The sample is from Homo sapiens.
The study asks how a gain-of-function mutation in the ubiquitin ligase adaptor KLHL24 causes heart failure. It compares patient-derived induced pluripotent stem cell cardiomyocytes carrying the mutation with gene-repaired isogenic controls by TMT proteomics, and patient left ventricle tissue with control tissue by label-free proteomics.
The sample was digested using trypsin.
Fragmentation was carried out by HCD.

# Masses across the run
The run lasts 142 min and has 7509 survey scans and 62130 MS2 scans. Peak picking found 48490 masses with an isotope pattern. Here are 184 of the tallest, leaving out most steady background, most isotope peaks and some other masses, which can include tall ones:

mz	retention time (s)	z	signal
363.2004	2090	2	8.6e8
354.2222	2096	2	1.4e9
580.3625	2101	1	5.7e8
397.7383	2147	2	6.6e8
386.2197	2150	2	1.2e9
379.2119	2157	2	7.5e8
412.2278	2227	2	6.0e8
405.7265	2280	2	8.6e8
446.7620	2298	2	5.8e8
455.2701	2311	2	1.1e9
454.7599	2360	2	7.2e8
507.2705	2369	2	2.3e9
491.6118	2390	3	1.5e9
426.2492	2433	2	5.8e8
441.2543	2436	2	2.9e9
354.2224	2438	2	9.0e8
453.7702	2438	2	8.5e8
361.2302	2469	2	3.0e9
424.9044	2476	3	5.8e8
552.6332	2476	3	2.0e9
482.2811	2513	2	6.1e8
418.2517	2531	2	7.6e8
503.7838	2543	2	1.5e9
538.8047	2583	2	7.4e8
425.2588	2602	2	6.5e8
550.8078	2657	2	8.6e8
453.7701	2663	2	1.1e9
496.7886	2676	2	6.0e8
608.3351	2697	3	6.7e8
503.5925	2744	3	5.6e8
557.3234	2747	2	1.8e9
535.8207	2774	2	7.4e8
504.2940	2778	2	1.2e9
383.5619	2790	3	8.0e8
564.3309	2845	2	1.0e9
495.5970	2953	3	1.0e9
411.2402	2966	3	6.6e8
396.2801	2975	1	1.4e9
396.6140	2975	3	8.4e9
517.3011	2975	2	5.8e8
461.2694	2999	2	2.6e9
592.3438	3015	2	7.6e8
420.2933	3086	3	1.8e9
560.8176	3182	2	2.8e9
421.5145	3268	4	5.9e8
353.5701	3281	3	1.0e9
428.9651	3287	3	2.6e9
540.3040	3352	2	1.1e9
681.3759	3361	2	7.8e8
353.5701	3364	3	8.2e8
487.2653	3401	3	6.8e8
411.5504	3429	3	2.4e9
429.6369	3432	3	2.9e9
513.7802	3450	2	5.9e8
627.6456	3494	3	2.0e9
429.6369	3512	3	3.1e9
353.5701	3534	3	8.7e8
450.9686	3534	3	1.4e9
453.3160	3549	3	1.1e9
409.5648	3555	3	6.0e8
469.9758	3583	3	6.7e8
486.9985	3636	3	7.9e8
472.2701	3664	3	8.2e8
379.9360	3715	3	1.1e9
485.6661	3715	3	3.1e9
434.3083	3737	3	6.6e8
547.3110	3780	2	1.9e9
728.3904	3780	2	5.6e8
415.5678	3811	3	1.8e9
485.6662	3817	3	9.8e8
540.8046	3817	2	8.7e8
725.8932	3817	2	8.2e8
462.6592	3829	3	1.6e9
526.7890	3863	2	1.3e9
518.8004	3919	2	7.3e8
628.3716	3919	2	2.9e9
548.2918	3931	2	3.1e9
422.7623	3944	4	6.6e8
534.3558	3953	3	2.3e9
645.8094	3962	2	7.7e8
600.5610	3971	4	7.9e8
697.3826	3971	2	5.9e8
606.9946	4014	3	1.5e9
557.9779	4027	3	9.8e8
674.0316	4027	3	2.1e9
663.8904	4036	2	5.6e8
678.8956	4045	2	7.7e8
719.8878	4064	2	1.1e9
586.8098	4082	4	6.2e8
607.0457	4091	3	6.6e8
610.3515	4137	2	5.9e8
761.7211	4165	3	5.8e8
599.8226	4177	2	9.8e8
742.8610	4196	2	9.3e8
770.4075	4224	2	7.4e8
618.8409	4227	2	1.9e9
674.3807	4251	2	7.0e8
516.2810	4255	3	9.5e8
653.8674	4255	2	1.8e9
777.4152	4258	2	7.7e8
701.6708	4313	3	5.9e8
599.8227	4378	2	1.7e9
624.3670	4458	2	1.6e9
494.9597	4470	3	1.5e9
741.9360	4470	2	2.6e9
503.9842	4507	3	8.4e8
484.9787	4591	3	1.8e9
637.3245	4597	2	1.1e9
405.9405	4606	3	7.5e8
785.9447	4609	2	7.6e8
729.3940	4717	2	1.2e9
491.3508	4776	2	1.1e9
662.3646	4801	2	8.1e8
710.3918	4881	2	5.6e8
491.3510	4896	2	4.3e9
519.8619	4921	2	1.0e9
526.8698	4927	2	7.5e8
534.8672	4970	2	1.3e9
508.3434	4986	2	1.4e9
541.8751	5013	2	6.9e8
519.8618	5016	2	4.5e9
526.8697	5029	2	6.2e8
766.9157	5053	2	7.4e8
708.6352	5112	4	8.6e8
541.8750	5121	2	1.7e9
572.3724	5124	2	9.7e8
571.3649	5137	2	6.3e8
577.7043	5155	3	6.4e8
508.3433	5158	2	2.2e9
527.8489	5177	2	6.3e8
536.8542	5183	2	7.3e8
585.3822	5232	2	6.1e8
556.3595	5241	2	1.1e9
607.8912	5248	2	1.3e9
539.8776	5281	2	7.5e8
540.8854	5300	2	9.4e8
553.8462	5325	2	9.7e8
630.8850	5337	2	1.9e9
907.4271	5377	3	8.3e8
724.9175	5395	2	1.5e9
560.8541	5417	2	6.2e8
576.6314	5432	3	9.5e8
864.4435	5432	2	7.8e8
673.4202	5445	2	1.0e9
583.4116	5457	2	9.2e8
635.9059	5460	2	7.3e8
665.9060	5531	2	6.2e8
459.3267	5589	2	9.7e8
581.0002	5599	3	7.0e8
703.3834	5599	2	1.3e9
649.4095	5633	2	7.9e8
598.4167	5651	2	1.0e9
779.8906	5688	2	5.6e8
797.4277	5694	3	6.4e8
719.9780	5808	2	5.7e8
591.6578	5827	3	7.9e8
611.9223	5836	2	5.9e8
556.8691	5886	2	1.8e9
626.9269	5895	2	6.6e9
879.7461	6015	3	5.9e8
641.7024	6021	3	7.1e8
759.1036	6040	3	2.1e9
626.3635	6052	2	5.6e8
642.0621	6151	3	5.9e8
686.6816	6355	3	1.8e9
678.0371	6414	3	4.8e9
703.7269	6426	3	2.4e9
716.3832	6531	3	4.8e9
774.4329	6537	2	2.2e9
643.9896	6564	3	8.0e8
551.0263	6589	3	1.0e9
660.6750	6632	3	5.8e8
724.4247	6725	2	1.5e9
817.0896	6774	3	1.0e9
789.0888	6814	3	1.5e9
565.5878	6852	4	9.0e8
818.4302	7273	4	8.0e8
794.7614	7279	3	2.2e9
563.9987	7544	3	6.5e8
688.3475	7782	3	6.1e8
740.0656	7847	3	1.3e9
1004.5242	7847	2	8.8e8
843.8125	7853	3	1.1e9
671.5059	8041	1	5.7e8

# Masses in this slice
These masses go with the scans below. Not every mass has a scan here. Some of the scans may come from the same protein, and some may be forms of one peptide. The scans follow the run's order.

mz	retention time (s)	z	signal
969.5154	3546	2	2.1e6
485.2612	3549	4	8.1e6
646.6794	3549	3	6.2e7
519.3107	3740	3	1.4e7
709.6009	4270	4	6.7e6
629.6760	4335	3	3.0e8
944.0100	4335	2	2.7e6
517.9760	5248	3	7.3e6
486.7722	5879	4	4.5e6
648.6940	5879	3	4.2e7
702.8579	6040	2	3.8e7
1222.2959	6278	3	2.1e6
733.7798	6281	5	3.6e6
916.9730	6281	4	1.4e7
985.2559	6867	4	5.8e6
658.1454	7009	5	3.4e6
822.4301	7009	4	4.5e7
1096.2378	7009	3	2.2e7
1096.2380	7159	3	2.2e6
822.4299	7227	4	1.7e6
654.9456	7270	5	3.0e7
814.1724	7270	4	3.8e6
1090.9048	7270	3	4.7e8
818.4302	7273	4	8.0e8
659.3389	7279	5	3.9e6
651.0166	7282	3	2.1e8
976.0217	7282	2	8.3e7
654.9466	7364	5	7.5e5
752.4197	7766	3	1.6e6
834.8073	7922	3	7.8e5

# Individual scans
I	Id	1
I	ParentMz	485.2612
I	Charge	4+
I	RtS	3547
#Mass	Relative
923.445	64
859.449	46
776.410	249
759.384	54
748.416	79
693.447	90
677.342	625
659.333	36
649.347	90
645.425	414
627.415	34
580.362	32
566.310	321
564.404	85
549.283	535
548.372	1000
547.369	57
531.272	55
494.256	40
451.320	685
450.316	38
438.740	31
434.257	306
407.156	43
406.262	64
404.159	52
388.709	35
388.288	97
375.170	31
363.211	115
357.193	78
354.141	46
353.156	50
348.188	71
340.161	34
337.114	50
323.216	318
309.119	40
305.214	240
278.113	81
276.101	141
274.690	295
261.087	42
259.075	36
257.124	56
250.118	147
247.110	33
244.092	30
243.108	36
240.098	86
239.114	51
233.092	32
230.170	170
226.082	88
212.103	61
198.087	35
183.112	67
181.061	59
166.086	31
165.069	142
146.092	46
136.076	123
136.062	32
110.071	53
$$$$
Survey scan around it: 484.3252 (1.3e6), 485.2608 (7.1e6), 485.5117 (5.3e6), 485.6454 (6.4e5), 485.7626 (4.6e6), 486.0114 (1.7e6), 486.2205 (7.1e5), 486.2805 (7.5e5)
Peak annotations:
212.103: int. NP
243.108: int. QN
244.092: int. DQ
247.110: int. VM(ox)
257.124: int. QQ
274.690: y(2)²⁺
276.101: int. M(ox)Q
305.214: intact tag
323.216: y(3)²⁺
340.161: int. QNP
375.170: int. QVM(ox)
404.159: int. M(ox)QQ
406.262: a(1)
434.257: b(1)
451.320: y(1)
531.272: b(2)-H2O
548.372: y(2)
549.283: b(2)
627.415: y(3)-H2O
645.425: y(3)
649.347: a(3)
659.333: b(3)-H2O
677.342: b(3)
748.416: a(4)
759.384: b(4)-NH3
776.410: b(4)
859.449: b(5)-CH4SO
923.445: b(5)
Shortlist: {"(tmtpro)-EDQVM(ox)QQNPPK(tmtpro)": 0.99}

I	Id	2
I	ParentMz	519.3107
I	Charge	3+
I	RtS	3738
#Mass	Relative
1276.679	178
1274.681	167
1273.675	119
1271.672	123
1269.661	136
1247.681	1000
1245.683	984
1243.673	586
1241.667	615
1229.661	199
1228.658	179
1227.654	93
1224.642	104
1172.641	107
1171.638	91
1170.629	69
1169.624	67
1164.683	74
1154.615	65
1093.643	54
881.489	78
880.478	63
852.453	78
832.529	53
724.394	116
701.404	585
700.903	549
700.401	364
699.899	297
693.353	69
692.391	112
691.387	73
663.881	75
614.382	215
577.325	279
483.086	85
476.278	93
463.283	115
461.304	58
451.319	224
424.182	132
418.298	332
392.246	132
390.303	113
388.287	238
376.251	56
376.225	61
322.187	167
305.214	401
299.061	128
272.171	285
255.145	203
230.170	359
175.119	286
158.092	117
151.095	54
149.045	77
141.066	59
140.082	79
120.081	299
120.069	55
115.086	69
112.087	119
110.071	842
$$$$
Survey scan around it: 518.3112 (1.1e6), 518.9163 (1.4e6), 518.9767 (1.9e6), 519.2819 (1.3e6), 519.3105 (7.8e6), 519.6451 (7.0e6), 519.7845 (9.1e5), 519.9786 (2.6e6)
Peak annotations:
112.087: imm(R-NH3)
120.081: imm(F)
158.092: y(1)-NH3
175.119: y(1)
255.145: y(2)-NH3
272.171: y(2)
305.214: intact tag
392.246: b(1)
463.283: b(2)
577.325: b(3)
724.394: b(4)
832.529: y(4)
852.453: b(5)
1093.643: y(6)
1164.683: y(7)
Shortlist: {"(tmtpro)-SANFQK(tmtpro)PR": 0.99}

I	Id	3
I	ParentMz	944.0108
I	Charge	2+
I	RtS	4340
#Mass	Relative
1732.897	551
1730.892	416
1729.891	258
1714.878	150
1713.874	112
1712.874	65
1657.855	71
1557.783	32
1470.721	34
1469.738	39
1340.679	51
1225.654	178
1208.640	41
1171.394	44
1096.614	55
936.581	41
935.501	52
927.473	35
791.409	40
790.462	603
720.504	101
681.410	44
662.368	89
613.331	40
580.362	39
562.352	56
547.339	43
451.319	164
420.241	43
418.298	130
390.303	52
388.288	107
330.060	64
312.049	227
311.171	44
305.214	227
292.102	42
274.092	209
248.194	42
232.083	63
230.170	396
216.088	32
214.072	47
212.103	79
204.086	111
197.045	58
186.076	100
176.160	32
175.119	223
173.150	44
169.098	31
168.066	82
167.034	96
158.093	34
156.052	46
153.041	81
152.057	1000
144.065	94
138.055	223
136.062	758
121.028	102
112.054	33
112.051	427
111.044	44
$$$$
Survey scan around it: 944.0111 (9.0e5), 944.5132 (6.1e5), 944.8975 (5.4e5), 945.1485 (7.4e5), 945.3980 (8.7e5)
Peak annotations:
158.093: y(1)-NH3
175.119: y(1)
305.214: intact tag
390.303: a(1)
418.298: b(1)
547.339: b(2)
613.331: y(7)²⁺
662.368: b(3)
720.504: y(3)
791.409: b(4)
935.501: prec-NH3²⁺
936.581: y(5)
1096.614: y(6)
1225.654: y(7)
1340.679: y(8)
1469.738: y(9)
Shortlist: {"(tmtpro)-LEDEC(cam)SELK(tmtpro)R": 0.90}

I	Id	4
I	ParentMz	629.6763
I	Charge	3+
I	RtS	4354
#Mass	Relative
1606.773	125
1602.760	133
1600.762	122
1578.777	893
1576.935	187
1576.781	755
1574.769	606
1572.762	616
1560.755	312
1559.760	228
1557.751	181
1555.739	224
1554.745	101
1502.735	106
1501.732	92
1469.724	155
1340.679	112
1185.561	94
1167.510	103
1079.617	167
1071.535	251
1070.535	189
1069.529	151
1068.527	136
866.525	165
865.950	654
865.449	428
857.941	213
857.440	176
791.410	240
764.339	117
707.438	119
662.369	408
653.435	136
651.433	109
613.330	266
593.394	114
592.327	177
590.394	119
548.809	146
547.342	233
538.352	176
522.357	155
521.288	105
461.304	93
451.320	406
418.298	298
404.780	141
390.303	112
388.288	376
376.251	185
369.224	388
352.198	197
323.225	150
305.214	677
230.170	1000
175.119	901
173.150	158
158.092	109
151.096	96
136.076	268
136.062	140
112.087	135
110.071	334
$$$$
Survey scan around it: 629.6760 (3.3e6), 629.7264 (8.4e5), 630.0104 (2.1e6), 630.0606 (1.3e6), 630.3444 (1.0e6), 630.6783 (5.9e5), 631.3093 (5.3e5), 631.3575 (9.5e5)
Same neutral mass as scan 3, in a different charge state and at about the same time. Shared peaks include scan 3's b(1), b(2), b(3), b(4), y(1), y(7)²⁺, y(8) and y(9).
Peak annotations:
112.087: imm(R-NH3)
158.092: y(1)-NH3
175.119: y(1)
305.214: intact tag
390.303: a(1)
418.298: b(1)
547.342: b(2)
548.809: y(6)²⁺
590.394: y(2)-NH3
613.330: y(7)²⁺
662.369: b(3)
791.410: b(4)
1167.510: b(7)
1340.679: y(8)
1469.724: y(9)
Shortlist: {"(tmtpro)-LEDEC(cam)SELK(tmtpro)R": 0.99}

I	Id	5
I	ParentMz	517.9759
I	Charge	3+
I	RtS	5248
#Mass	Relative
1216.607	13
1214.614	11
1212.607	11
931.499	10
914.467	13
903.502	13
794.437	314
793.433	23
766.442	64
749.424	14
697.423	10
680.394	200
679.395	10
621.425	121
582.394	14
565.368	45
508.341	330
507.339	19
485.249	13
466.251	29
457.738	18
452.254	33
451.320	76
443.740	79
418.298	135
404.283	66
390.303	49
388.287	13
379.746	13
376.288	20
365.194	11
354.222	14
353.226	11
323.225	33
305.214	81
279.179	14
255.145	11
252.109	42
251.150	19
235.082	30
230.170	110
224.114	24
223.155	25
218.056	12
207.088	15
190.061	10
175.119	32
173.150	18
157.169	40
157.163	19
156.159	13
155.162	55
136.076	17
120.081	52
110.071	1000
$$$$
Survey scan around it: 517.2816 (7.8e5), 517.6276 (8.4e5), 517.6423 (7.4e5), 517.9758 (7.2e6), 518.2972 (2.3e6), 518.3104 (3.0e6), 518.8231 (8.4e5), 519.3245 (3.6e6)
Peak annotations:
110.071: imm(H)
120.081: imm(F)
223.155: int. HL-CO
224.114: int. NH-CO
251.150: int. HL
252.109: int. NH
305.214: intact tag
365.194: int. NHL
379.746: y(4)²⁺
390.303: a(1)
418.298: b(1)
451.320: y(1)
457.738: b(5)-NH3²⁺
466.251: b(5)²⁺
508.341: y(2)
565.368: b(2)
621.425: y(3)
680.394: b(3)
766.442: a(4)
794.437: b(4)
903.502: a(5)
914.467: b(5)-NH3
931.499: b(5)
Shortlist: {"(tmtpro)-LFDNHLGK(tmtpro)": 0.99}

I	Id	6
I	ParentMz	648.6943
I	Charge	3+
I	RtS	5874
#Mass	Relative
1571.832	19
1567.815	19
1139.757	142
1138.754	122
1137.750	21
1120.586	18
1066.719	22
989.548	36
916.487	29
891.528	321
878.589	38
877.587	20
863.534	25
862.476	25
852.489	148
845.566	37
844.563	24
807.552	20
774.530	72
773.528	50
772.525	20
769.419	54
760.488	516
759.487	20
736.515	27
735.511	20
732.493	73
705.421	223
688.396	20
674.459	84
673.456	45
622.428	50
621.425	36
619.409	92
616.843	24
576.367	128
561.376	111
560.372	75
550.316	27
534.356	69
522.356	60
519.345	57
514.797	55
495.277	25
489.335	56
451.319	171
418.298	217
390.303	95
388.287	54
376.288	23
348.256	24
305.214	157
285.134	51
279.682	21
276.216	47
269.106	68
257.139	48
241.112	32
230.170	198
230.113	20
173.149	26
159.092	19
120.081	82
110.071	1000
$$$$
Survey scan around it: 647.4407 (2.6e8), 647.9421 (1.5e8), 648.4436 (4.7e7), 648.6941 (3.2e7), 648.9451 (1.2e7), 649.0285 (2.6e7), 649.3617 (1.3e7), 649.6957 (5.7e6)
Peak annotations:
110.071: imm(H)
120.081: imm(F)
230.113: int. TGA
241.112: int. MH-CO
257.139: int. HF-CO
269.106: int. MH
285.134: int. HF
305.214: intact tag
390.303: a(1)
418.298: b(1)
451.319: y(1)
514.797: b(7)²⁺
519.345: b(2)
534.356: y(2)-CH4SO
576.367: b(3)
616.843: b(9)²⁺
705.421: y(4)-CH4SO
732.493: a(5)
760.488: b(5)
769.419: y(4)
852.489: y(5)-CH4SO
863.534: a(6)
891.528: b(6)
916.487: y(5)
989.548: y(6)-CH4SO
1120.586: y(7)-CH4SO
Shortlist: {"(tmtpro)-LTGAIMHFGNM(ox)K(tmtpro)": 0.99}

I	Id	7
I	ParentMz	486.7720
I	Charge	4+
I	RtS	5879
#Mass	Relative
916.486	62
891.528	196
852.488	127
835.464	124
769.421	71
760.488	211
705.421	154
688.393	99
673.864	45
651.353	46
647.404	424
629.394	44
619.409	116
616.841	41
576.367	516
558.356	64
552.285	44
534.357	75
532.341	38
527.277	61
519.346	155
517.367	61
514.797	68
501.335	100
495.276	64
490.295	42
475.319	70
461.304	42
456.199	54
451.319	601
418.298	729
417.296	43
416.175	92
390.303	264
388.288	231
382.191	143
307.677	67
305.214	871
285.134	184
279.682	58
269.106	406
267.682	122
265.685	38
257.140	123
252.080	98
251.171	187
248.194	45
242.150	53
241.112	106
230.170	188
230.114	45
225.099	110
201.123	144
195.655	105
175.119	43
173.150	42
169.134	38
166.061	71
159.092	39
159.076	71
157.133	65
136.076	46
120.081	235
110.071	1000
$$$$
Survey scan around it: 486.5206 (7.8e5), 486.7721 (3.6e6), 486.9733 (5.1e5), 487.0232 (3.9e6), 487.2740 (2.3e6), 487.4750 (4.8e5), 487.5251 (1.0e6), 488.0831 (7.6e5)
Same neutral mass as scan 6, at another charge and at about the same time. Recurring here: that scan's b(3), b(5), b(6), b(7)²⁺, b(9)²⁺, y(1), y(4) and y(5).
Peak annotations:
110.071: imm(H)
120.081: imm(F)
159.076: int. TG
230.114: int. TGA
241.112: int. MH-CO
242.150: int. GAI
257.140: int. HF-CO
269.106: int. MH
285.134: int. HF
305.214: intact tag
382.191: int. IMH
390.303: a(1)
416.175: int. MHF
418.298: b(1)
451.319: y(1)
456.199: int. HFGN
495.276: y(6)-CH4SO²⁺
501.335: b(2)-H2O
514.797: b(7)²⁺
519.346: b(2)
527.277: y(6)²⁺
534.357: y(2)-CH4SO
558.356: b(3)-H2O
576.367: b(3)
616.841: b(9)²⁺
619.409: a(4)
629.394: b(4)-H2O
647.404: b(4)
673.864: b(10)²⁺
705.421: y(4)-CH4SO
760.488: b(5)
769.421: y(4)
852.488: y(5)-CH4SO
891.528: b(6)
916.486: y(5)
Shortlist: {"(tmtpro)-LTGAIMHFGNM(ox)K(tmtpro)": 0.99}

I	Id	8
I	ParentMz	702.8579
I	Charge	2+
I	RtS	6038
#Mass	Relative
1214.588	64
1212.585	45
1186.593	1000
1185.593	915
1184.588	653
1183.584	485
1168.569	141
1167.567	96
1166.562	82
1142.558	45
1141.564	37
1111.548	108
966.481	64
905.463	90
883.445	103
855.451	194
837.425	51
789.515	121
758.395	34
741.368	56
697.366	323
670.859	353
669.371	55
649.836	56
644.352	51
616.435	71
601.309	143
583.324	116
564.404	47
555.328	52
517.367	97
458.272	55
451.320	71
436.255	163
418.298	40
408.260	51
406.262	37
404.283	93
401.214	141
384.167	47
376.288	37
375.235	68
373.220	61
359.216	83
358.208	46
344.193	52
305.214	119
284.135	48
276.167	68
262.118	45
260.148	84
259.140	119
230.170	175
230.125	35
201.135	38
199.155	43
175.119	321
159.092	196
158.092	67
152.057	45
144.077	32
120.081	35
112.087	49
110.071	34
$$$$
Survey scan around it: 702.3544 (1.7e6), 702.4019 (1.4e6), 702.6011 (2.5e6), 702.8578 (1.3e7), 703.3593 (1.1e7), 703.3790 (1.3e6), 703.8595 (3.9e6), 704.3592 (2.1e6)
Peak annotations:
112.087: imm(R-NH3)
120.081: imm(F)
158.092: y(1)-NH3
159.092: imm(W)
175.119: y(1)
259.140: y(2)-NH3
276.167: y(2)
305.214: intact tag
358.208: y(3)-NH3
375.235: y(3)
408.260: a(1)
436.255: b(1)
458.272: y(4)-CH4SO
555.328: a(2)
583.324: b(2)
644.352: y(5)-CH4SO
669.371: a(3)
670.859: prec-CH4SO²⁺
697.366: b(3)
758.395: y(6)-CH4SO
855.451: a(4)
883.445: b(4)
905.463: y(7)-CH4SO
966.481: b(5)-CH4SO
1111.548: b(6)-H2O
1212.585: b(7)-H2O
Shortlist: {"(tmtpro)-MFNWM(ox)VTR": 0.99}

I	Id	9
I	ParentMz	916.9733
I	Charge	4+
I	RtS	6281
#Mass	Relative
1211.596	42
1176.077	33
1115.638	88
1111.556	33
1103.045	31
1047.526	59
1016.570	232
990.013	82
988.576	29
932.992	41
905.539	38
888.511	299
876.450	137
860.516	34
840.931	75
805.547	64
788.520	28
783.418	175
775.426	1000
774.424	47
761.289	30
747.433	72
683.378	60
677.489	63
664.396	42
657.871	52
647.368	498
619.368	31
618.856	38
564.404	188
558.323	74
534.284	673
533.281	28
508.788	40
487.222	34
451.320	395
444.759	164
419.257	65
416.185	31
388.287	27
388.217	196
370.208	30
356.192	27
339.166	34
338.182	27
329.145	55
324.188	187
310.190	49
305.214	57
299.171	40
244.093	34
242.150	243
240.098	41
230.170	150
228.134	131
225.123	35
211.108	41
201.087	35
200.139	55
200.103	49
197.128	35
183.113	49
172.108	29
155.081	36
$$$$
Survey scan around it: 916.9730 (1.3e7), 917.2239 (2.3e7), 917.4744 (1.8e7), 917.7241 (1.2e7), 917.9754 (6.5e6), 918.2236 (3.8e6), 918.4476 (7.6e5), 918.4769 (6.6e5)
Peak annotations:
172.108: int. QA-CO
200.103: int. QA
200.139: int. QV-CO
201.087: int. AE
228.134: int. QV
242.150: int. LQ
244.093: int. QD
299.171: int. VQA
305.214: intact tag
329.145: int. QAE
356.192: int. QVQ
370.208: int. QLQ
419.257: b(1)
451.320: y(1)
534.284: b(2)
564.404: y(2)
618.856: y(7)²⁺
619.368: a(3)
647.368: b(3)
677.489: y(3)
683.378: y(8)²⁺
747.433: a(4)
775.426: b(4)
783.418: y(10)²⁺
788.520: y(4)-NH3
805.547: y(4)
840.931: y(11)²⁺
860.516: a(5)
876.450: y(12)²⁺
888.511: b(5)
932.992: y(13)²⁺
988.576: a(6)
990.013: y(14)²⁺
1016.570: b(6)
1047.526: y(15)²⁺
1103.045: y(16)-NH3²⁺
1111.556: y(16)²⁺
1115.638: b(7)
1176.077: y(17)²⁺
1211.596: y(18)²⁺
Shortlist: {"(tmtpro)-NDLQLQVQAEQDNLADAEERC(cam)DQLIK(tmtpro)": 0.99}

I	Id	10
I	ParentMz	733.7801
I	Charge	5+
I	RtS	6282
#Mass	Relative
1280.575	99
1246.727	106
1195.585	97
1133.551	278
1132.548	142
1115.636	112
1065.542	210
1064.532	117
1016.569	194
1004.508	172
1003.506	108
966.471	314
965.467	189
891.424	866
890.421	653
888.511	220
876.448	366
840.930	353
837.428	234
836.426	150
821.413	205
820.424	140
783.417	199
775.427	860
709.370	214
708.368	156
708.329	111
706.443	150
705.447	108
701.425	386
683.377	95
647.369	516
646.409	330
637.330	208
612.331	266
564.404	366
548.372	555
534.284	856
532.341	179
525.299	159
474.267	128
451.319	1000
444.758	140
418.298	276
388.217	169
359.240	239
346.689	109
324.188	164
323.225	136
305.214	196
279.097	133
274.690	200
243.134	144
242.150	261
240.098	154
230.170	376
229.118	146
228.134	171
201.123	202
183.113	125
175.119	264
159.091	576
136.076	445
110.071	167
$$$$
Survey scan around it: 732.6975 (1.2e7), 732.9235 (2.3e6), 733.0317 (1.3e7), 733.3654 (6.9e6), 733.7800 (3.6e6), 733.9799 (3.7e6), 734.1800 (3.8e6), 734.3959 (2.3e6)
Same neutral mass as scan 9, in a different charge state and at about the same time. Recurring here: scan 9's b(6), b(7), y(1), y(2), y(8)²⁺, y(10)²⁺, y(11)²⁺ and y(12)²⁺.
Peak annotations:
305.214: intact tag
451.319: y(1)
534.284: b(2)
564.404: y(2)
647.369: b(3)
683.377: y(8)²⁺
775.427: b(4)
783.417: y(10)²⁺
840.930: y(11)²⁺
876.448: y(12)²⁺
888.511: b(5)
1016.569: b(6)
1115.636: b(7)
Shortlist: {"(tmtpro)-NDLQLQVQAEQDNLADAEERC(cam)DQLIK(tmtpro)": 0.90}
Likely co-fragmented peptide: (tmtpro)-GYSYDLEVEQAYDLAR/3 at m/z 732.70, with y(1) 175.119, y(3) 359.240, y(4) 474.267, b(2) 525.299, b(3) 612.331, y(5) 637.330, y(6) 708.368, y(7) 836.426, b(5) 890.421, y(8) 965.467, b(6) 1003.506, y(9) 1064.532, b(7) 1132.548

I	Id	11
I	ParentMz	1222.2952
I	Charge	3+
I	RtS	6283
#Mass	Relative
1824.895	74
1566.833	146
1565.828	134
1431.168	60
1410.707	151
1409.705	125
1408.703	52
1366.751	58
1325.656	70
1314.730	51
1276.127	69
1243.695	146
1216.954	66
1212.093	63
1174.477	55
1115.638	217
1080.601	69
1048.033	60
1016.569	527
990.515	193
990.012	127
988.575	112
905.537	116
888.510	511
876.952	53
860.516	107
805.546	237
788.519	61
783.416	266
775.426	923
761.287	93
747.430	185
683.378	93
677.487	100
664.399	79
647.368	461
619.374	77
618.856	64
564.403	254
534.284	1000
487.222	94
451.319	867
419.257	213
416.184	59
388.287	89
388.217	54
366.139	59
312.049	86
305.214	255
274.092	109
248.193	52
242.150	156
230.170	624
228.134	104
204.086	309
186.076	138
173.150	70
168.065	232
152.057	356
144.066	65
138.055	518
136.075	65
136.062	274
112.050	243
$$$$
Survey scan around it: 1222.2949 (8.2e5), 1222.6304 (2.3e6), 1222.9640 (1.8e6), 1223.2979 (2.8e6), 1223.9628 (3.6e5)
Same neutral mass as scan 9, at another charge and at about the same time. Shared peaks include that scan's y(1), y(2), y(3), y(4), y(7)²⁺, y(8)²⁺, y(10)²⁺ and y(14)²⁺.
Peak annotations:
228.134: int. QV
242.150: int. LQ
305.214: intact tag
419.257: b(1)
451.319: y(1)
534.284: b(2)
564.403: y(2)
618.856: y(7)²⁺
619.374: a(3)
647.368: b(3)
677.487: y(3)
683.378: y(8)²⁺
747.430: a(4)
775.426: b(4)
783.416: y(10)²⁺
788.519: y(4)-NH3
805.546: y(4)
860.516: a(5)
888.510: b(5)
988.575: a(6)
990.012: y(14)²⁺
990.515: y(14)²⁺ 13C
1016.569: b(6)
1080.601: y(6)
1115.638: b(7)
1243.695: b(8)
1314.730: b(9)
1565.828: y(10)
1566.833: y(10) 13C
Shortlist: {"(tmtpro)-NDLQLQVQAEQDNLADAEERC(cam)DQLIK(tmtpro)": 0.99}

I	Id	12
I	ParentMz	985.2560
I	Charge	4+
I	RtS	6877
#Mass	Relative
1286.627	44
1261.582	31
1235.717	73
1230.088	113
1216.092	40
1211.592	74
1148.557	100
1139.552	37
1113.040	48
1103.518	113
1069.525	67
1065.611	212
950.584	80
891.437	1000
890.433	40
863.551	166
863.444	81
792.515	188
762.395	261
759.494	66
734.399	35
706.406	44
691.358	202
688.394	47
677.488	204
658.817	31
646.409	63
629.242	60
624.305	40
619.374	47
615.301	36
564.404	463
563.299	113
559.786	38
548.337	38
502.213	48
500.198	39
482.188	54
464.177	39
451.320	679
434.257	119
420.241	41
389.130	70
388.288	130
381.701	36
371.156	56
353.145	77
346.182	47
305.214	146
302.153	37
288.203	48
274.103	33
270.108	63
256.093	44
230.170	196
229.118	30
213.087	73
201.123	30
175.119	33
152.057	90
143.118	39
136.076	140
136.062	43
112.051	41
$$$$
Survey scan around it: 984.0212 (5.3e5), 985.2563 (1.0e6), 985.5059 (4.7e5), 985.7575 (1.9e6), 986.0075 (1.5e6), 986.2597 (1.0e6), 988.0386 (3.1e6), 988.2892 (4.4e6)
Peak annotations:
136.076: imm(Y)
201.123: int. LN(deam)-CO
213.087: int. PD
229.118: int. LN(deam)
256.093: int. DGT-H2O
270.108: int. PDG
274.103: int. DGT
302.153: int. LMG
305.214: intact tag
371.156: int. PDGT
389.130: int. N(deam)SAD
434.257: b(1)
451.320: y(1)
500.198: int. PDGTE
548.337: int. DK(tmtpro)
563.299: b(2)
564.404: y(2)
619.374: int. ADK(tmtpro)
629.242: int. PDGTEE
677.488: y(3)
691.358: b(3)
706.406: int. ADK(tmtpro)S
734.399: a(4)
762.395: b(4)
792.515: y(4)
863.444: a(5)
863.551: y(5)
891.437: b(5)
950.584: y(6)
1065.611: y(7)
1069.525: b(14)²⁺
1103.518: b(7)
1113.040: b(15)²⁺
1139.552: b(16)-H2O²⁺
1148.557: b(16)²⁺
1230.088: b(17)²⁺
1235.717: y(9)
1261.582: b(9)
1286.627: b(18)²⁺
Shortlist: {"(tmtpro)-EEQAEPDGTEEADK(tmtpro)SAYLMGLN(deam)SADLLK(tmtpro)": 0.99}

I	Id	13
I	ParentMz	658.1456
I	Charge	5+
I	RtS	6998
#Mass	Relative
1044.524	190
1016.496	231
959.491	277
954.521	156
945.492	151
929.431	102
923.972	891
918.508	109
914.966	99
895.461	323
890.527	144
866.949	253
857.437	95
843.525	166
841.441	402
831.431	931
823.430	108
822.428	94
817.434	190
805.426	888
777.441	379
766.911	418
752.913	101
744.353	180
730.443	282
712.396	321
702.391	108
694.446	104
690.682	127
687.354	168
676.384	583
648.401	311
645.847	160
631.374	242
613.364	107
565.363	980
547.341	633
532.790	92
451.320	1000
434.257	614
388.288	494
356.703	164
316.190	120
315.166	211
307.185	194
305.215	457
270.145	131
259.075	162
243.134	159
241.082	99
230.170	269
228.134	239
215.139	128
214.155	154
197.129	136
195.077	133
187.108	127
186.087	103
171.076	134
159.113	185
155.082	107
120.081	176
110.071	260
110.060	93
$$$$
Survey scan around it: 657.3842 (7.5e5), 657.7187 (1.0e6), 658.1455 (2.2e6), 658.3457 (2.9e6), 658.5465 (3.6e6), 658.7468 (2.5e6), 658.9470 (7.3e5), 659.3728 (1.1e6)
Peak annotations:
159.113: int. SV-CO
186.087: int. AGG
187.108: int. SV
215.139: int. LE-CO
228.134: int. VQ
243.134: int. LE
305.215: intact tag
315.166: int. SVQ
356.703: y(3)²⁺
434.257: b(1)
451.320: y(1)
532.790: y(6)-H2O²⁺
547.341: b(2)
565.363: y(2)
645.847: b(8)²⁺
648.401: y(3)-CH4SO
676.384: b(3)
702.391: b(9)²⁺
712.396: y(3)
766.911: b(10)²⁺
777.441: y(4)-CH4SO
805.426: b(4)
822.428: b(11)-H2O²⁺
823.430: y(4)-H2O
831.431: b(11)²⁺
841.441: y(4)
866.949: b(12)²⁺
890.527: y(5)-CH4SO
895.461: b(13)²⁺
914.966: b(14)-H2O²⁺
918.508: b(5)
923.972: b(14)²⁺
954.521: y(5)
959.491: b(15)²⁺
1044.524: b(17)-H2O²⁺
Shortlist: {"(tmtpro)-ELEEISERLEEAGGATSVQIEM(ox)NK(tmtpro)": 0.99}

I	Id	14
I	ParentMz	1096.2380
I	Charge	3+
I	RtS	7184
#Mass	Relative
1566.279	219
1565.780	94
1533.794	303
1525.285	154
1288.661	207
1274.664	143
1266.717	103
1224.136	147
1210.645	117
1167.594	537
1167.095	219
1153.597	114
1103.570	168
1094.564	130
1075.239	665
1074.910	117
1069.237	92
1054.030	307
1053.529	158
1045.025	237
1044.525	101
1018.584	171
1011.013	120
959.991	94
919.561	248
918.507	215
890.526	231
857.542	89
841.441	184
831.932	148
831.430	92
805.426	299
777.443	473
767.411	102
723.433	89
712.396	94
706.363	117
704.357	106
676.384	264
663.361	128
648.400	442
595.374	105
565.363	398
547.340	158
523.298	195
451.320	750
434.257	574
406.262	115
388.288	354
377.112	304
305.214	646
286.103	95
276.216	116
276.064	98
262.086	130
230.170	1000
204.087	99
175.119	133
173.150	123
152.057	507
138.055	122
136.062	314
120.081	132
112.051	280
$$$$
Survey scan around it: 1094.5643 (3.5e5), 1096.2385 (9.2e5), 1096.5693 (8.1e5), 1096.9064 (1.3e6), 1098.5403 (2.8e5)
Same neutral mass as scan 13, in a different charge state, but 3 min later. The peaks in common include scan 13's b(3), b(4), b(5), b(11)²⁺, y(1), y(2), y(3) and y(4).
Peak annotations:
305.214: intact tag
406.262: a(1)
434.257: b(1)
451.320: y(1)
547.340: b(2)
565.363: y(2)
648.400: y(3)-CH4SO
676.384: b(3)
712.396: y(3)
777.443: y(4)-CH4SO
805.426: b(4)
831.430: b(11)²⁺
831.932: b(11)²⁺ 13C
841.441: y(4)
890.526: y(5)-CH4SO
918.507: b(5)
1018.584: y(6)-CH4SO
1044.525: b(17)-H2O²⁺
1045.025: b(17)-NH3²⁺
1053.529: b(17)²⁺
1054.030: b(17)²⁺ 13C
1074.910: prec-CH4SO³⁺
1167.095: b(19)²⁺
1167.594: b(19)²⁺ 13C
Shortlist: {"(tmtpro)-ELEEISERLEEAGGATSVQIEM(ox)NK(tmtpro)": 0.99}

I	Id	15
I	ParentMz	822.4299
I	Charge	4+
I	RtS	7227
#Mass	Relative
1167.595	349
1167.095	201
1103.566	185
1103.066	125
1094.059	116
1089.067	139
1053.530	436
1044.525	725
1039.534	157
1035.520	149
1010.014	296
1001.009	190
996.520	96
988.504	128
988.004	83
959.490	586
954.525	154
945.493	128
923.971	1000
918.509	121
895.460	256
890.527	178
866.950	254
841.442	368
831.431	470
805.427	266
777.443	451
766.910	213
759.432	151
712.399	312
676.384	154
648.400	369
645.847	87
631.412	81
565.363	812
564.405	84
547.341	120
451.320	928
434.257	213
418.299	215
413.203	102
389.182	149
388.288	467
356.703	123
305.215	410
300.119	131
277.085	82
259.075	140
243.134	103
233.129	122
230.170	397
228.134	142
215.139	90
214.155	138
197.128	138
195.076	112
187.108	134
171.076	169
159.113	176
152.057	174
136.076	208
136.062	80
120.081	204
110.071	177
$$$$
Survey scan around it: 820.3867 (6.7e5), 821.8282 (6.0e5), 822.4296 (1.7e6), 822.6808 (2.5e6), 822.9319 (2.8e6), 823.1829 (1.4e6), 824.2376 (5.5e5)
The same neutral mass as scan 13, at another charge, but 4 min later. Recurring here: that scan's b(14)²⁺, b(15)²⁺, y(1), y(2), y(3), y(3)²⁺, y(4) and y(5).
Peak annotations:
159.113: int. SV-CO
187.108: int. SV
215.139: int. LE-CO
228.134: int. VQ
243.134: int. LE
259.075: int. EM(ox)-H2O
277.085: int. EM(ox)
305.215: intact tag
356.703: y(3)²⁺
434.257: b(1)
451.320: y(1)
547.341: b(2)
565.363: y(2)
645.847: b(8)²⁺
648.400: y(3)-CH4SO
676.384: b(3)
712.399: y(3)
766.910: b(10)²⁺
777.443: y(4)-CH4SO
805.427: b(4)
831.431: b(11)²⁺
841.442: y(4)
866.950: b(12)²⁺
890.527: y(5)-CH4SO
895.460: b(13)²⁺
918.509: b(5)
923.971: b(14)²⁺
954.525: y(5)
959.490: b(15)²⁺
1001.009: b(16)-H2O²⁺
1010.014: b(16)²⁺
1044.525: b(17)-H2O²⁺
1053.530: b(17)²⁺
1094.059: b(18)-H2O²⁺
1103.066: b(18)²⁺
1103.566: b(18)²⁺ 13C
1167.095: b(19)²⁺
1167.595: b(19)²⁺ 13C
Shortlist: {"(tmtpro)-ELEEISERLEEAGGATSVQIEM(ox)NK(tmtpro)": 0.99}

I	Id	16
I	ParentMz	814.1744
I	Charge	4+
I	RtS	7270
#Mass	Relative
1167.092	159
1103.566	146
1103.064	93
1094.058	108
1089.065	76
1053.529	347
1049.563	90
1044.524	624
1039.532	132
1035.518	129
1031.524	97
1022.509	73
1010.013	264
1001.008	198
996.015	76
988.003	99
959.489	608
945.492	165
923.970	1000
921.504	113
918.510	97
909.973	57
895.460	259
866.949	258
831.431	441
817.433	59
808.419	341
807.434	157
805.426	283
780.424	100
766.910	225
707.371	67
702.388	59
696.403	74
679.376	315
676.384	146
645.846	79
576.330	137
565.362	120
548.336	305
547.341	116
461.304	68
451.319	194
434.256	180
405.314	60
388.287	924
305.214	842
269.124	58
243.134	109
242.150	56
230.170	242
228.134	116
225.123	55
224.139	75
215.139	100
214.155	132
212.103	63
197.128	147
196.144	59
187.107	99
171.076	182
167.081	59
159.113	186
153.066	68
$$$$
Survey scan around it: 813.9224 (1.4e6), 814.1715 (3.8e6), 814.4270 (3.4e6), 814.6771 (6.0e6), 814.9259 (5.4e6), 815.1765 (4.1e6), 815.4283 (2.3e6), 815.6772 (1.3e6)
Peak annotations: nothing assigned
Shortlist: unidentified

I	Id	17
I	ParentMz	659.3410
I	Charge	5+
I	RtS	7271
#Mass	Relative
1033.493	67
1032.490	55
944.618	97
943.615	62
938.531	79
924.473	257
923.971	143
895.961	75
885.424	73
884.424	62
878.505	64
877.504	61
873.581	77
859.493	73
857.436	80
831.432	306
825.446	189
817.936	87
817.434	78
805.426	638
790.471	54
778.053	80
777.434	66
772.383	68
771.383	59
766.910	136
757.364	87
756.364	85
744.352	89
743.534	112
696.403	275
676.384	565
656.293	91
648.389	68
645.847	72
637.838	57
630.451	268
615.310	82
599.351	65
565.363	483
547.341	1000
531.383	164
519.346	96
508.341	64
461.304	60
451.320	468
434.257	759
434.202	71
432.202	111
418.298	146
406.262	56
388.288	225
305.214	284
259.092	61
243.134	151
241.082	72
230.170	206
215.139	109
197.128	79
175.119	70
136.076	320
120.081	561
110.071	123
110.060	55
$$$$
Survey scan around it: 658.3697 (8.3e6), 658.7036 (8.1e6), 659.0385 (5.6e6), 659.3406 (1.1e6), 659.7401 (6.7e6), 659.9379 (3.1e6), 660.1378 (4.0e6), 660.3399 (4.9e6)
Peak annotations: nothing assigned
Shortlist: not identified

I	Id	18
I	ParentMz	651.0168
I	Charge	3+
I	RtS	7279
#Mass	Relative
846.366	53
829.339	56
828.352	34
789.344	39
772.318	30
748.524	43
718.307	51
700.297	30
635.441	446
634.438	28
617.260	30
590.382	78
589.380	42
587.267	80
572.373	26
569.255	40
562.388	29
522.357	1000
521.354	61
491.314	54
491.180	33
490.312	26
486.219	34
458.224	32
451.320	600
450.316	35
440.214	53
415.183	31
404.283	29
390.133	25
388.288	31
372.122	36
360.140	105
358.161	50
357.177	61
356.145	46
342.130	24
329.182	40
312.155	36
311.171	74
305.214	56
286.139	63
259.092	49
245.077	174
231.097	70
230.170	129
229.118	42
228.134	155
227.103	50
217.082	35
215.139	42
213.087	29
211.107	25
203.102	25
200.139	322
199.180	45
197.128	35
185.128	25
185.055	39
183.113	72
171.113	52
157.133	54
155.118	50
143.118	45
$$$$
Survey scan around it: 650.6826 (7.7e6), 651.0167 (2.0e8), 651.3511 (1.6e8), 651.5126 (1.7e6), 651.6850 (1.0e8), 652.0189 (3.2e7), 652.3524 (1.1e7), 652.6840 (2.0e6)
Peak annotations:
143.118: int. GL-CO
157.133: int. IA-CO
171.113: int. GL
185.128: int. IA
197.128: int. LT-H2O
200.139: a(2)
203.102: int. TE-CO
211.107: b(2)-NH3
213.087: int. TE-H2O
215.139: int. LT
217.082: int. DE-CO
228.134: b(2)
229.118: int. LD
231.097: int. TE
245.077: int. DE
259.092: int. EE
286.139: int. GLD
305.214: intact tag
311.171: b(3)-H2O
312.155: b(3)-NH3
329.182: b(3)
342.130: int. TEE-H2O
357.177: int. AGLD
358.161: int. LDE
360.140: int. TEE
372.122: int. EEM-H2O
390.133: int. EEM
415.183: int. GLDE
440.214: b(4)-H2O
451.320: y(1)
458.224: b(4)
491.180: int. TEEM
522.357: y(2)
569.255: b(5)-H2O
587.267: b(5)
635.441: y(3)
700.297: b(6)-H2O
718.307: b(6)
748.524: y(4)
772.318: b(7)-NH3
789.344: b(7)
828.352: b(8)-H2O
829.339: b(8)-NH3
846.366: b(8)
Shortlist: {"NLTEEMAGLDEIIAK(tmtpro)": 0.99}

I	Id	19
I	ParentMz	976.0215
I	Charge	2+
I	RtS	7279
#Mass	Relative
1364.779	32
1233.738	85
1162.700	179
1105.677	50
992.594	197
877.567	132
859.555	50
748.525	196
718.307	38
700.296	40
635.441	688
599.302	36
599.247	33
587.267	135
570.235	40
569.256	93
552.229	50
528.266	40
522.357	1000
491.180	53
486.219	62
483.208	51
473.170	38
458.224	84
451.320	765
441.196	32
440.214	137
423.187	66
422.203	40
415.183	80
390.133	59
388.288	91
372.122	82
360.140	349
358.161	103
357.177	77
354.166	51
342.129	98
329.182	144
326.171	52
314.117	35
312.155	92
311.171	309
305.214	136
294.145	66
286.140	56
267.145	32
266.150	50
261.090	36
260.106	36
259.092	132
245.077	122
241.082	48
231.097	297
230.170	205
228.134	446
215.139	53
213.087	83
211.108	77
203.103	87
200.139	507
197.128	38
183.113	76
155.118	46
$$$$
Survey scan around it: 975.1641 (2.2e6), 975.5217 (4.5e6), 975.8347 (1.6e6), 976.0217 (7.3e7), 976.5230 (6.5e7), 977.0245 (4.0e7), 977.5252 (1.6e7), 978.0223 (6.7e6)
Same neutral mass as scan 18, at another charge and at about the same time. The peaks in common include that scan's b(3), b(4), b(5), b(6), y(1), y(2), y(3) and y(4).
Peak annotations:
197.128: int. LT-H2O
200.139: a(2)
203.103: int. TE-CO
211.108: b(2)-NH3
213.087: int. TE-H2O
215.139: int. LT
228.134: b(2)
231.097: int. TE
241.082: int. EE-H2O
245.077: int. DE
259.092: int. EE
260.106: int. MAG
261.090: int. EM
286.140: int. GLD
305.214: intact tag
311.171: b(3)-H2O
312.155: b(3)-NH3
329.182: b(3)
342.129: int. TEE-H2O
357.177: int. AGLD
358.161: int. LDE
360.140: int. TEE
372.122: int. EEM-H2O
390.133: int. EEM
415.183: int. GLDE
440.214: b(4)-H2O
441.196: b(4)-NH3
451.320: y(1)
458.224: b(4)
491.180: int. TEEM
522.357: y(2)
569.256: b(5)-H2O
570.235: b(5)-NH3
587.267: b(5)
635.441: y(3)
700.296: b(6)-H2O
718.307: b(6)
748.525: y(4)
859.555: y(5)-H2O
877.567: y(5)
992.594: y(6)
1105.677: y(7)
1162.700: y(8)
1233.738: y(9)
1364.779: y(10)
Shortlist: {"NLTEEMAGLDEIIAK(tmtpro)": 0.99}

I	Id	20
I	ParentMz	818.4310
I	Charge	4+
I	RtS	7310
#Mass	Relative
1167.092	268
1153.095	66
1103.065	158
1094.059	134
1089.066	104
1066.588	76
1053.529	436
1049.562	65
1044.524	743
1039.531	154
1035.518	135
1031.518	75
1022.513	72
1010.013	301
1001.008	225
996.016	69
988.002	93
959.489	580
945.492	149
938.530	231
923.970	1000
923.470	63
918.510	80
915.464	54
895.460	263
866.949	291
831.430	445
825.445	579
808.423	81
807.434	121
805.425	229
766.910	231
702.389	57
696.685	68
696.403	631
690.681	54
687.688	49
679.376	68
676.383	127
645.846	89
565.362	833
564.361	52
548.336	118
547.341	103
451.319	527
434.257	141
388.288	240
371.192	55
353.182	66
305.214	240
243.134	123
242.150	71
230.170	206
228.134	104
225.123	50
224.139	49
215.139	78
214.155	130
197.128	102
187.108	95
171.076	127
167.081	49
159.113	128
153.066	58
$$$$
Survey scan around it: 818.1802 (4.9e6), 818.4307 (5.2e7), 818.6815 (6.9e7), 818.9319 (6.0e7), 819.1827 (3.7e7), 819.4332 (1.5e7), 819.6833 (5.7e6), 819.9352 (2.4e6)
Relative to scan 15, this peptide measures about 16.00 Da lighter. Recurring here: that scan's b(14)²⁺, b(15)²⁺, b(16)²⁺, b(17)²⁺, b(18)²⁺, b(19)²⁺, y(1) and y(2). Moved by the same mass: scan 15's y(3) to 696.403, y(4) to 825.445, y(5) to 938.530.
Peak annotations:
159.113: int. SV-CO
187.108: int. SV
214.155: int. QI-CO
215.139: int. LE-CO
225.123: int. LE-H2O
228.134: int. VQ
242.150: int. QI
243.134: int. LE
305.214: intact tag
353.182: int. QIE-H2O
371.192: int. QIE
434.257: b(1)
451.319: y(1)
547.341: b(2)
548.336: y(2)-NH3
565.362: y(2)
645.846: b(8)²⁺
676.383: b(3)
679.376: y(3)-NH3
696.403: y(3)
702.389: b(9)²⁺
766.910: b(10)²⁺
805.425: b(4)
807.434: y(4)-H2O
808.423: y(4)-NH3
825.445: y(4)
831.430: b(11)²⁺
866.949: b(12)²⁺
895.460: b(13)²⁺
915.464: b(14)-NH3²⁺
918.510: b(5)
923.970: b(14)²⁺
938.530: y(5)
959.489: b(15)²⁺
1001.008: b(16)-H2O²⁺
1010.013: b(16)²⁺
1044.524: b(17)-H2O²⁺
1049.562: y(6)-NH3
1053.529: b(17)²⁺
1066.588: y(6)
1094.059: b(18)-H2O²⁺
1103.065: b(18)²⁺
1167.092: b(19)²⁺
Shortlist: {"(tmtpro)-ELEEISERLEEAGGATSVQIEMNK(tmtpro)": 0.99}

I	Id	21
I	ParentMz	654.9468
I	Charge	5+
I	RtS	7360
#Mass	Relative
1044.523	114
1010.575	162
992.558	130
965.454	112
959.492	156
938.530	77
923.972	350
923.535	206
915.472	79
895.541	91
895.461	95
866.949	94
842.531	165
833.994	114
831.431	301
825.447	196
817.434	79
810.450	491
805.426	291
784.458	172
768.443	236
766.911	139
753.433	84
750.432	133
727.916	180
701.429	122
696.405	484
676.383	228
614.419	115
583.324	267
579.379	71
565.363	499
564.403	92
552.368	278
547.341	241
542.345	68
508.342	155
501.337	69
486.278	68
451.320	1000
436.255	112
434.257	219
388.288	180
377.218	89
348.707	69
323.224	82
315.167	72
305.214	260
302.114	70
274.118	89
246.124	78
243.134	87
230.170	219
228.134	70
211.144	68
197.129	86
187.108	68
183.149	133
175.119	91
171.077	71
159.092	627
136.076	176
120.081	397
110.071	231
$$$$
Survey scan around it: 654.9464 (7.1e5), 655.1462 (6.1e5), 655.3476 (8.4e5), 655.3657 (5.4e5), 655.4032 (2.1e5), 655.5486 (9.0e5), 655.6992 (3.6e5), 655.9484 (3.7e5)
The same neutral mass as scan 20, in a different charge state. Shared peaks include that scan's b(13)²⁺, b(14)²⁺, b(15)²⁺, y(1), y(2), y(3), y(4) and y(5).
Peak annotations:
187.108: int. SV
228.134: int. VQ
243.134: int. LE
305.214: intact tag
315.167: int. SVQ
348.707: y(3)²⁺
434.257: b(1)
451.320: y(1)
547.341: b(2)
565.363: y(2)
676.383: b(3)
696.405: y(3)
766.911: b(10)²⁺
805.426: b(4)
825.447: y(4)
831.431: b(11)²⁺
866.949: b(12)²⁺
895.461: b(13)²⁺
923.972: b(14)²⁺
938.530: y(5)
959.492: b(15)²⁺
1044.523: b(17)-H2O²⁺
Shortlist: {"(tmtpro)-ELEEISERLEEAGGATSVQIEMNK(tmtpro)": 0.99}
Likely co-fragmented peptide: (tmtpro)-MFIGGLSWDTTK(tmtpro)/3 at m/z 655.37, with y(2) 552.368, b(2) 583.324, b(4) 753.433, y(4) 768.443, b(5) 810.450, b(6) 923.535

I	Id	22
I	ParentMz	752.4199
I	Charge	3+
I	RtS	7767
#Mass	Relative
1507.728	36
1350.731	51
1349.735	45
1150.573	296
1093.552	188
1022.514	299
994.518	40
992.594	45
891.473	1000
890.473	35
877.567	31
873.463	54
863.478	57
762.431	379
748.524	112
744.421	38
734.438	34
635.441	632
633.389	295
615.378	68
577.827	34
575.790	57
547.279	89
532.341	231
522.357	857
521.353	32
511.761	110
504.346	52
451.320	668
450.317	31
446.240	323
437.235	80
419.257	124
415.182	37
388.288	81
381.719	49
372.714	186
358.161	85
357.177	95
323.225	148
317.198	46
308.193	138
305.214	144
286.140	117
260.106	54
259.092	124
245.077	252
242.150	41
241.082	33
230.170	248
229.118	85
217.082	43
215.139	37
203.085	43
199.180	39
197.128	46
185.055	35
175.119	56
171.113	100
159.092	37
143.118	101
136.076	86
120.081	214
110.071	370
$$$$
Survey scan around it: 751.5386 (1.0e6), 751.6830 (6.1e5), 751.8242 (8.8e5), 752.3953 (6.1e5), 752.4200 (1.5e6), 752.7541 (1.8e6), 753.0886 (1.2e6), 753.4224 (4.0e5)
Relative to scan 18, the neutral mass is about 304.21 Da heavier. Shared peaks include scan 18's y(1), y(2), y(3) and y(4). Moved by the same mass: scan 18's b(2) to 532.341, b(3) to 633.389, b(4) to 762.431, b(5) to 891.473, b(6) to 1022.514.
Peak annotations:
143.118: int. GL-CO
171.113: int. GL
197.128: int. LT-H2O
203.085: int. MA
215.139: int. LT
217.082: int. DE-CO
229.118: int. LD
241.082: int. EE-H2O
242.150: int. AGL
245.077: int. DE
259.092: int. EE
260.106: int. MAG
286.140: int. GLD
305.214: intact tag
357.177: int. AGLD
358.161: int. LDE
415.182: int. GLDE
419.257: b(1)
451.320: y(1)
504.346: a(2)
522.357: y(2)
532.341: b(2)
615.378: b(3)-H2O
633.389: b(3)
635.441: y(3)
734.438: a(4)
744.421: b(4)-H2O
748.524: y(4)
762.431: b(4)
863.478: a(5)
873.463: b(5)-H2O
877.567: y(5)
891.473: b(5)
992.594: y(6)
994.518: a(6)
1022.514: b(6)
1093.552: b(7)
1150.573: b(8)
1507.728: b(11)
Shortlist: {"(tmtpro)-NLTEEMAGLDEIIAK(tmtpro)": 0.99}

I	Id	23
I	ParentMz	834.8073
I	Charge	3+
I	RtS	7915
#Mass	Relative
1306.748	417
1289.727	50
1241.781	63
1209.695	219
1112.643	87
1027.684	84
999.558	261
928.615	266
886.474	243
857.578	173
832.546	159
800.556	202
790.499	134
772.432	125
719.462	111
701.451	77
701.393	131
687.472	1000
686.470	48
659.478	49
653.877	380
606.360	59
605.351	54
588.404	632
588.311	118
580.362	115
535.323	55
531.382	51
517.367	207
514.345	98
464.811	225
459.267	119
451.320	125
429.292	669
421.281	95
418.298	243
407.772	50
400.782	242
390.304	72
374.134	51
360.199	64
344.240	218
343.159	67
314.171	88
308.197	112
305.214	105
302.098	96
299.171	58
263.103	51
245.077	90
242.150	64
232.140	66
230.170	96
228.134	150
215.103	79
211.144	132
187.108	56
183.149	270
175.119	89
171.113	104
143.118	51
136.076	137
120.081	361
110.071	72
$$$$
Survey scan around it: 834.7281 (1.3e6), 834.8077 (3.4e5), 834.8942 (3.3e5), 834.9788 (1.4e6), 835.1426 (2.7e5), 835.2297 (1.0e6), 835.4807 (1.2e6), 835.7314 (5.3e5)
Peak annotations:
120.081: imm(F)
136.076: imm(Y)
305.214: intact tag
390.304: a(1)
418.298: b(1)
451.320: y(1)
531.382: b(2)
580.362: y(2)
701.451: b(4)-H2O
719.462: b(4)
790.499: y(4)
832.546: b(5)
Shortlist: {"(tmtpro)-LLSTLFANYAGADAPIEK(tmtpro)": 0.90}
Likely co-fragmented peptide: (tmtpro)-IVAVIGAVVDVQFDEGLPPILNALEVQGR/4 at m/z 834.73, with y(1) 175.119, y(2) 232.140, y(3) 360.199, y(4) 459.267, b(2) 517.367, y(5) 588.311, b(3) 588.404, b(4) 687.472, y(6) 701.393, y(7) 772.432, b(5) 800.556, b(6) 857.578, y(8) 886.474, b(7) 928.615, y(9) 999.558, b(8) 1027.684, y(10) 1112.643, y(11) 1209.695, b(10) 1241.781, y(12) 1306.748

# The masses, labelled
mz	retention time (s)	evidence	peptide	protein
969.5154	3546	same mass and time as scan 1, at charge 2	(tmtpro)-EDQVM(ox)QQNPPK(tmtpro)	MYH7
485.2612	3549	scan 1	(tmtpro)-EDQVM(ox)QQNPPK(tmtpro)	MYH7
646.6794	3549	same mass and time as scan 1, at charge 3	(tmtpro)-EDQVM(ox)QQNPPK(tmtpro)	MYH7
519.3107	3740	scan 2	(tmtpro)-SANFQK(tmtpro)PR	MYH7
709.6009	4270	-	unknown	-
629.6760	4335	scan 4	(tmtpro)-LEDEC(cam)SELK(tmtpro)R	MYH7
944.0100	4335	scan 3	(tmtpro)-LEDEC(cam)SELK(tmtpro)R	MYH7
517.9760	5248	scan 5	(tmtpro)-LFDNHLGK(tmtpro)	MYH7
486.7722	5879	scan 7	(tmtpro)-LTGAIMHFGNM(ox)K(tmtpro)	MYH7 (or a close relative)
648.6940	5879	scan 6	(tmtpro)-LTGAIMHFGNM(ox)K(tmtpro)	MYH7 (or a close relative)
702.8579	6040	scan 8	(tmtpro)-MFNWM(ox)VTR	MYH7 (or a close relative)
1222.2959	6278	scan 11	(tmtpro)-NDLQLQVQAEQDNLADAEERC(cam)DQLIK(tmtpro)	MYH7
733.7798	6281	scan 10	(tmtpro)-NDLQLQVQAEQDNLADAEERC(cam)DQLIK(tmtpro)	MYH7
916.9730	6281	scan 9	(tmtpro)-NDLQLQVQAEQDNLADAEERC(cam)DQLIK(tmtpro)	MYH7
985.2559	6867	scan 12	(tmtpro)-EEQAEPDGTEEADK(tmtpro)SAYLMGLN(deam)SADLLK(tmtpro)	MYH7
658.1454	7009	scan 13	(tmtpro)-ELEEISERLEEAGGATSVQIEM(ox)NK(tmtpro)	MYH7 (or a close relative)
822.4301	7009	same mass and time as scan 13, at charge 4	(tmtpro)-ELEEISERLEEAGGATSVQIEM(ox)NK(tmtpro)	MYH7 (or a close relative)
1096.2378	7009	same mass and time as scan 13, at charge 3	(tmtpro)-ELEEISERLEEAGGATSVQIEM(ox)NK(tmtpro)	MYH7 (or a close relative)
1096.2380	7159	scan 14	(tmtpro)-ELEEISERLEEAGGATSVQIEM(ox)NK(tmtpro)	MYH7 (or a close relative)
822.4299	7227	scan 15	(tmtpro)-ELEEISERLEEAGGATSVQIEM(ox)NK(tmtpro)	MYH7 (or a close relative)
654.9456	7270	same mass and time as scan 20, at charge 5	(tmtpro)-ELEEISERLEEAGGATSVQIEMNK(tmtpro)	MYH7 (or a close relative)
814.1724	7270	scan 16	unknown	-
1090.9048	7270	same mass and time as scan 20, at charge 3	(tmtpro)-ELEEISERLEEAGGATSVQIEMNK(tmtpro)	MYH7 (or a close relative)
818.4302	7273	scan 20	(tmtpro)-ELEEISERLEEAGGATSVQIEMNK(tmtpro)	MYH7 (or a close relative)
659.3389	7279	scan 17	unknown	-
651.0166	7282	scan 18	NLTEEMAGLDEIIAK(tmtpro)	MYH7 (or a close relative)
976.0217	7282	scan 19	NLTEEMAGLDEIIAK(tmtpro)	MYH7 (or a close relative)
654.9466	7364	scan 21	(tmtpro)-ELEEISERLEEAGGATSVQIEMNK(tmtpro)	MYH7 (or a close relative)
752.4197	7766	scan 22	(tmtpro)-NLTEEMAGLDEIIAK(tmtpro)	MYH7 (or a close relative)
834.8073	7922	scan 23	(tmtpro)-LLSTLFANYAGADAPIEK(tmtpro)	MYH7

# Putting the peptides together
- Scans 1, 2, 3, 4, 5, 6, 7, 8, 9, 10, 11, 12, 13, 14, 15, 18, 19, 20, 21, 22 and 23: 11 peptides of Myosin-7 (MYH7, P12883). These scans cover residues 73-83, 352-363, 370-397, 435-442, 552-567, 616-633, 885-910, 943-952, 977-991 and 1142-1165 of its 1935 residues. 4 of the peptides could also come from a close relative.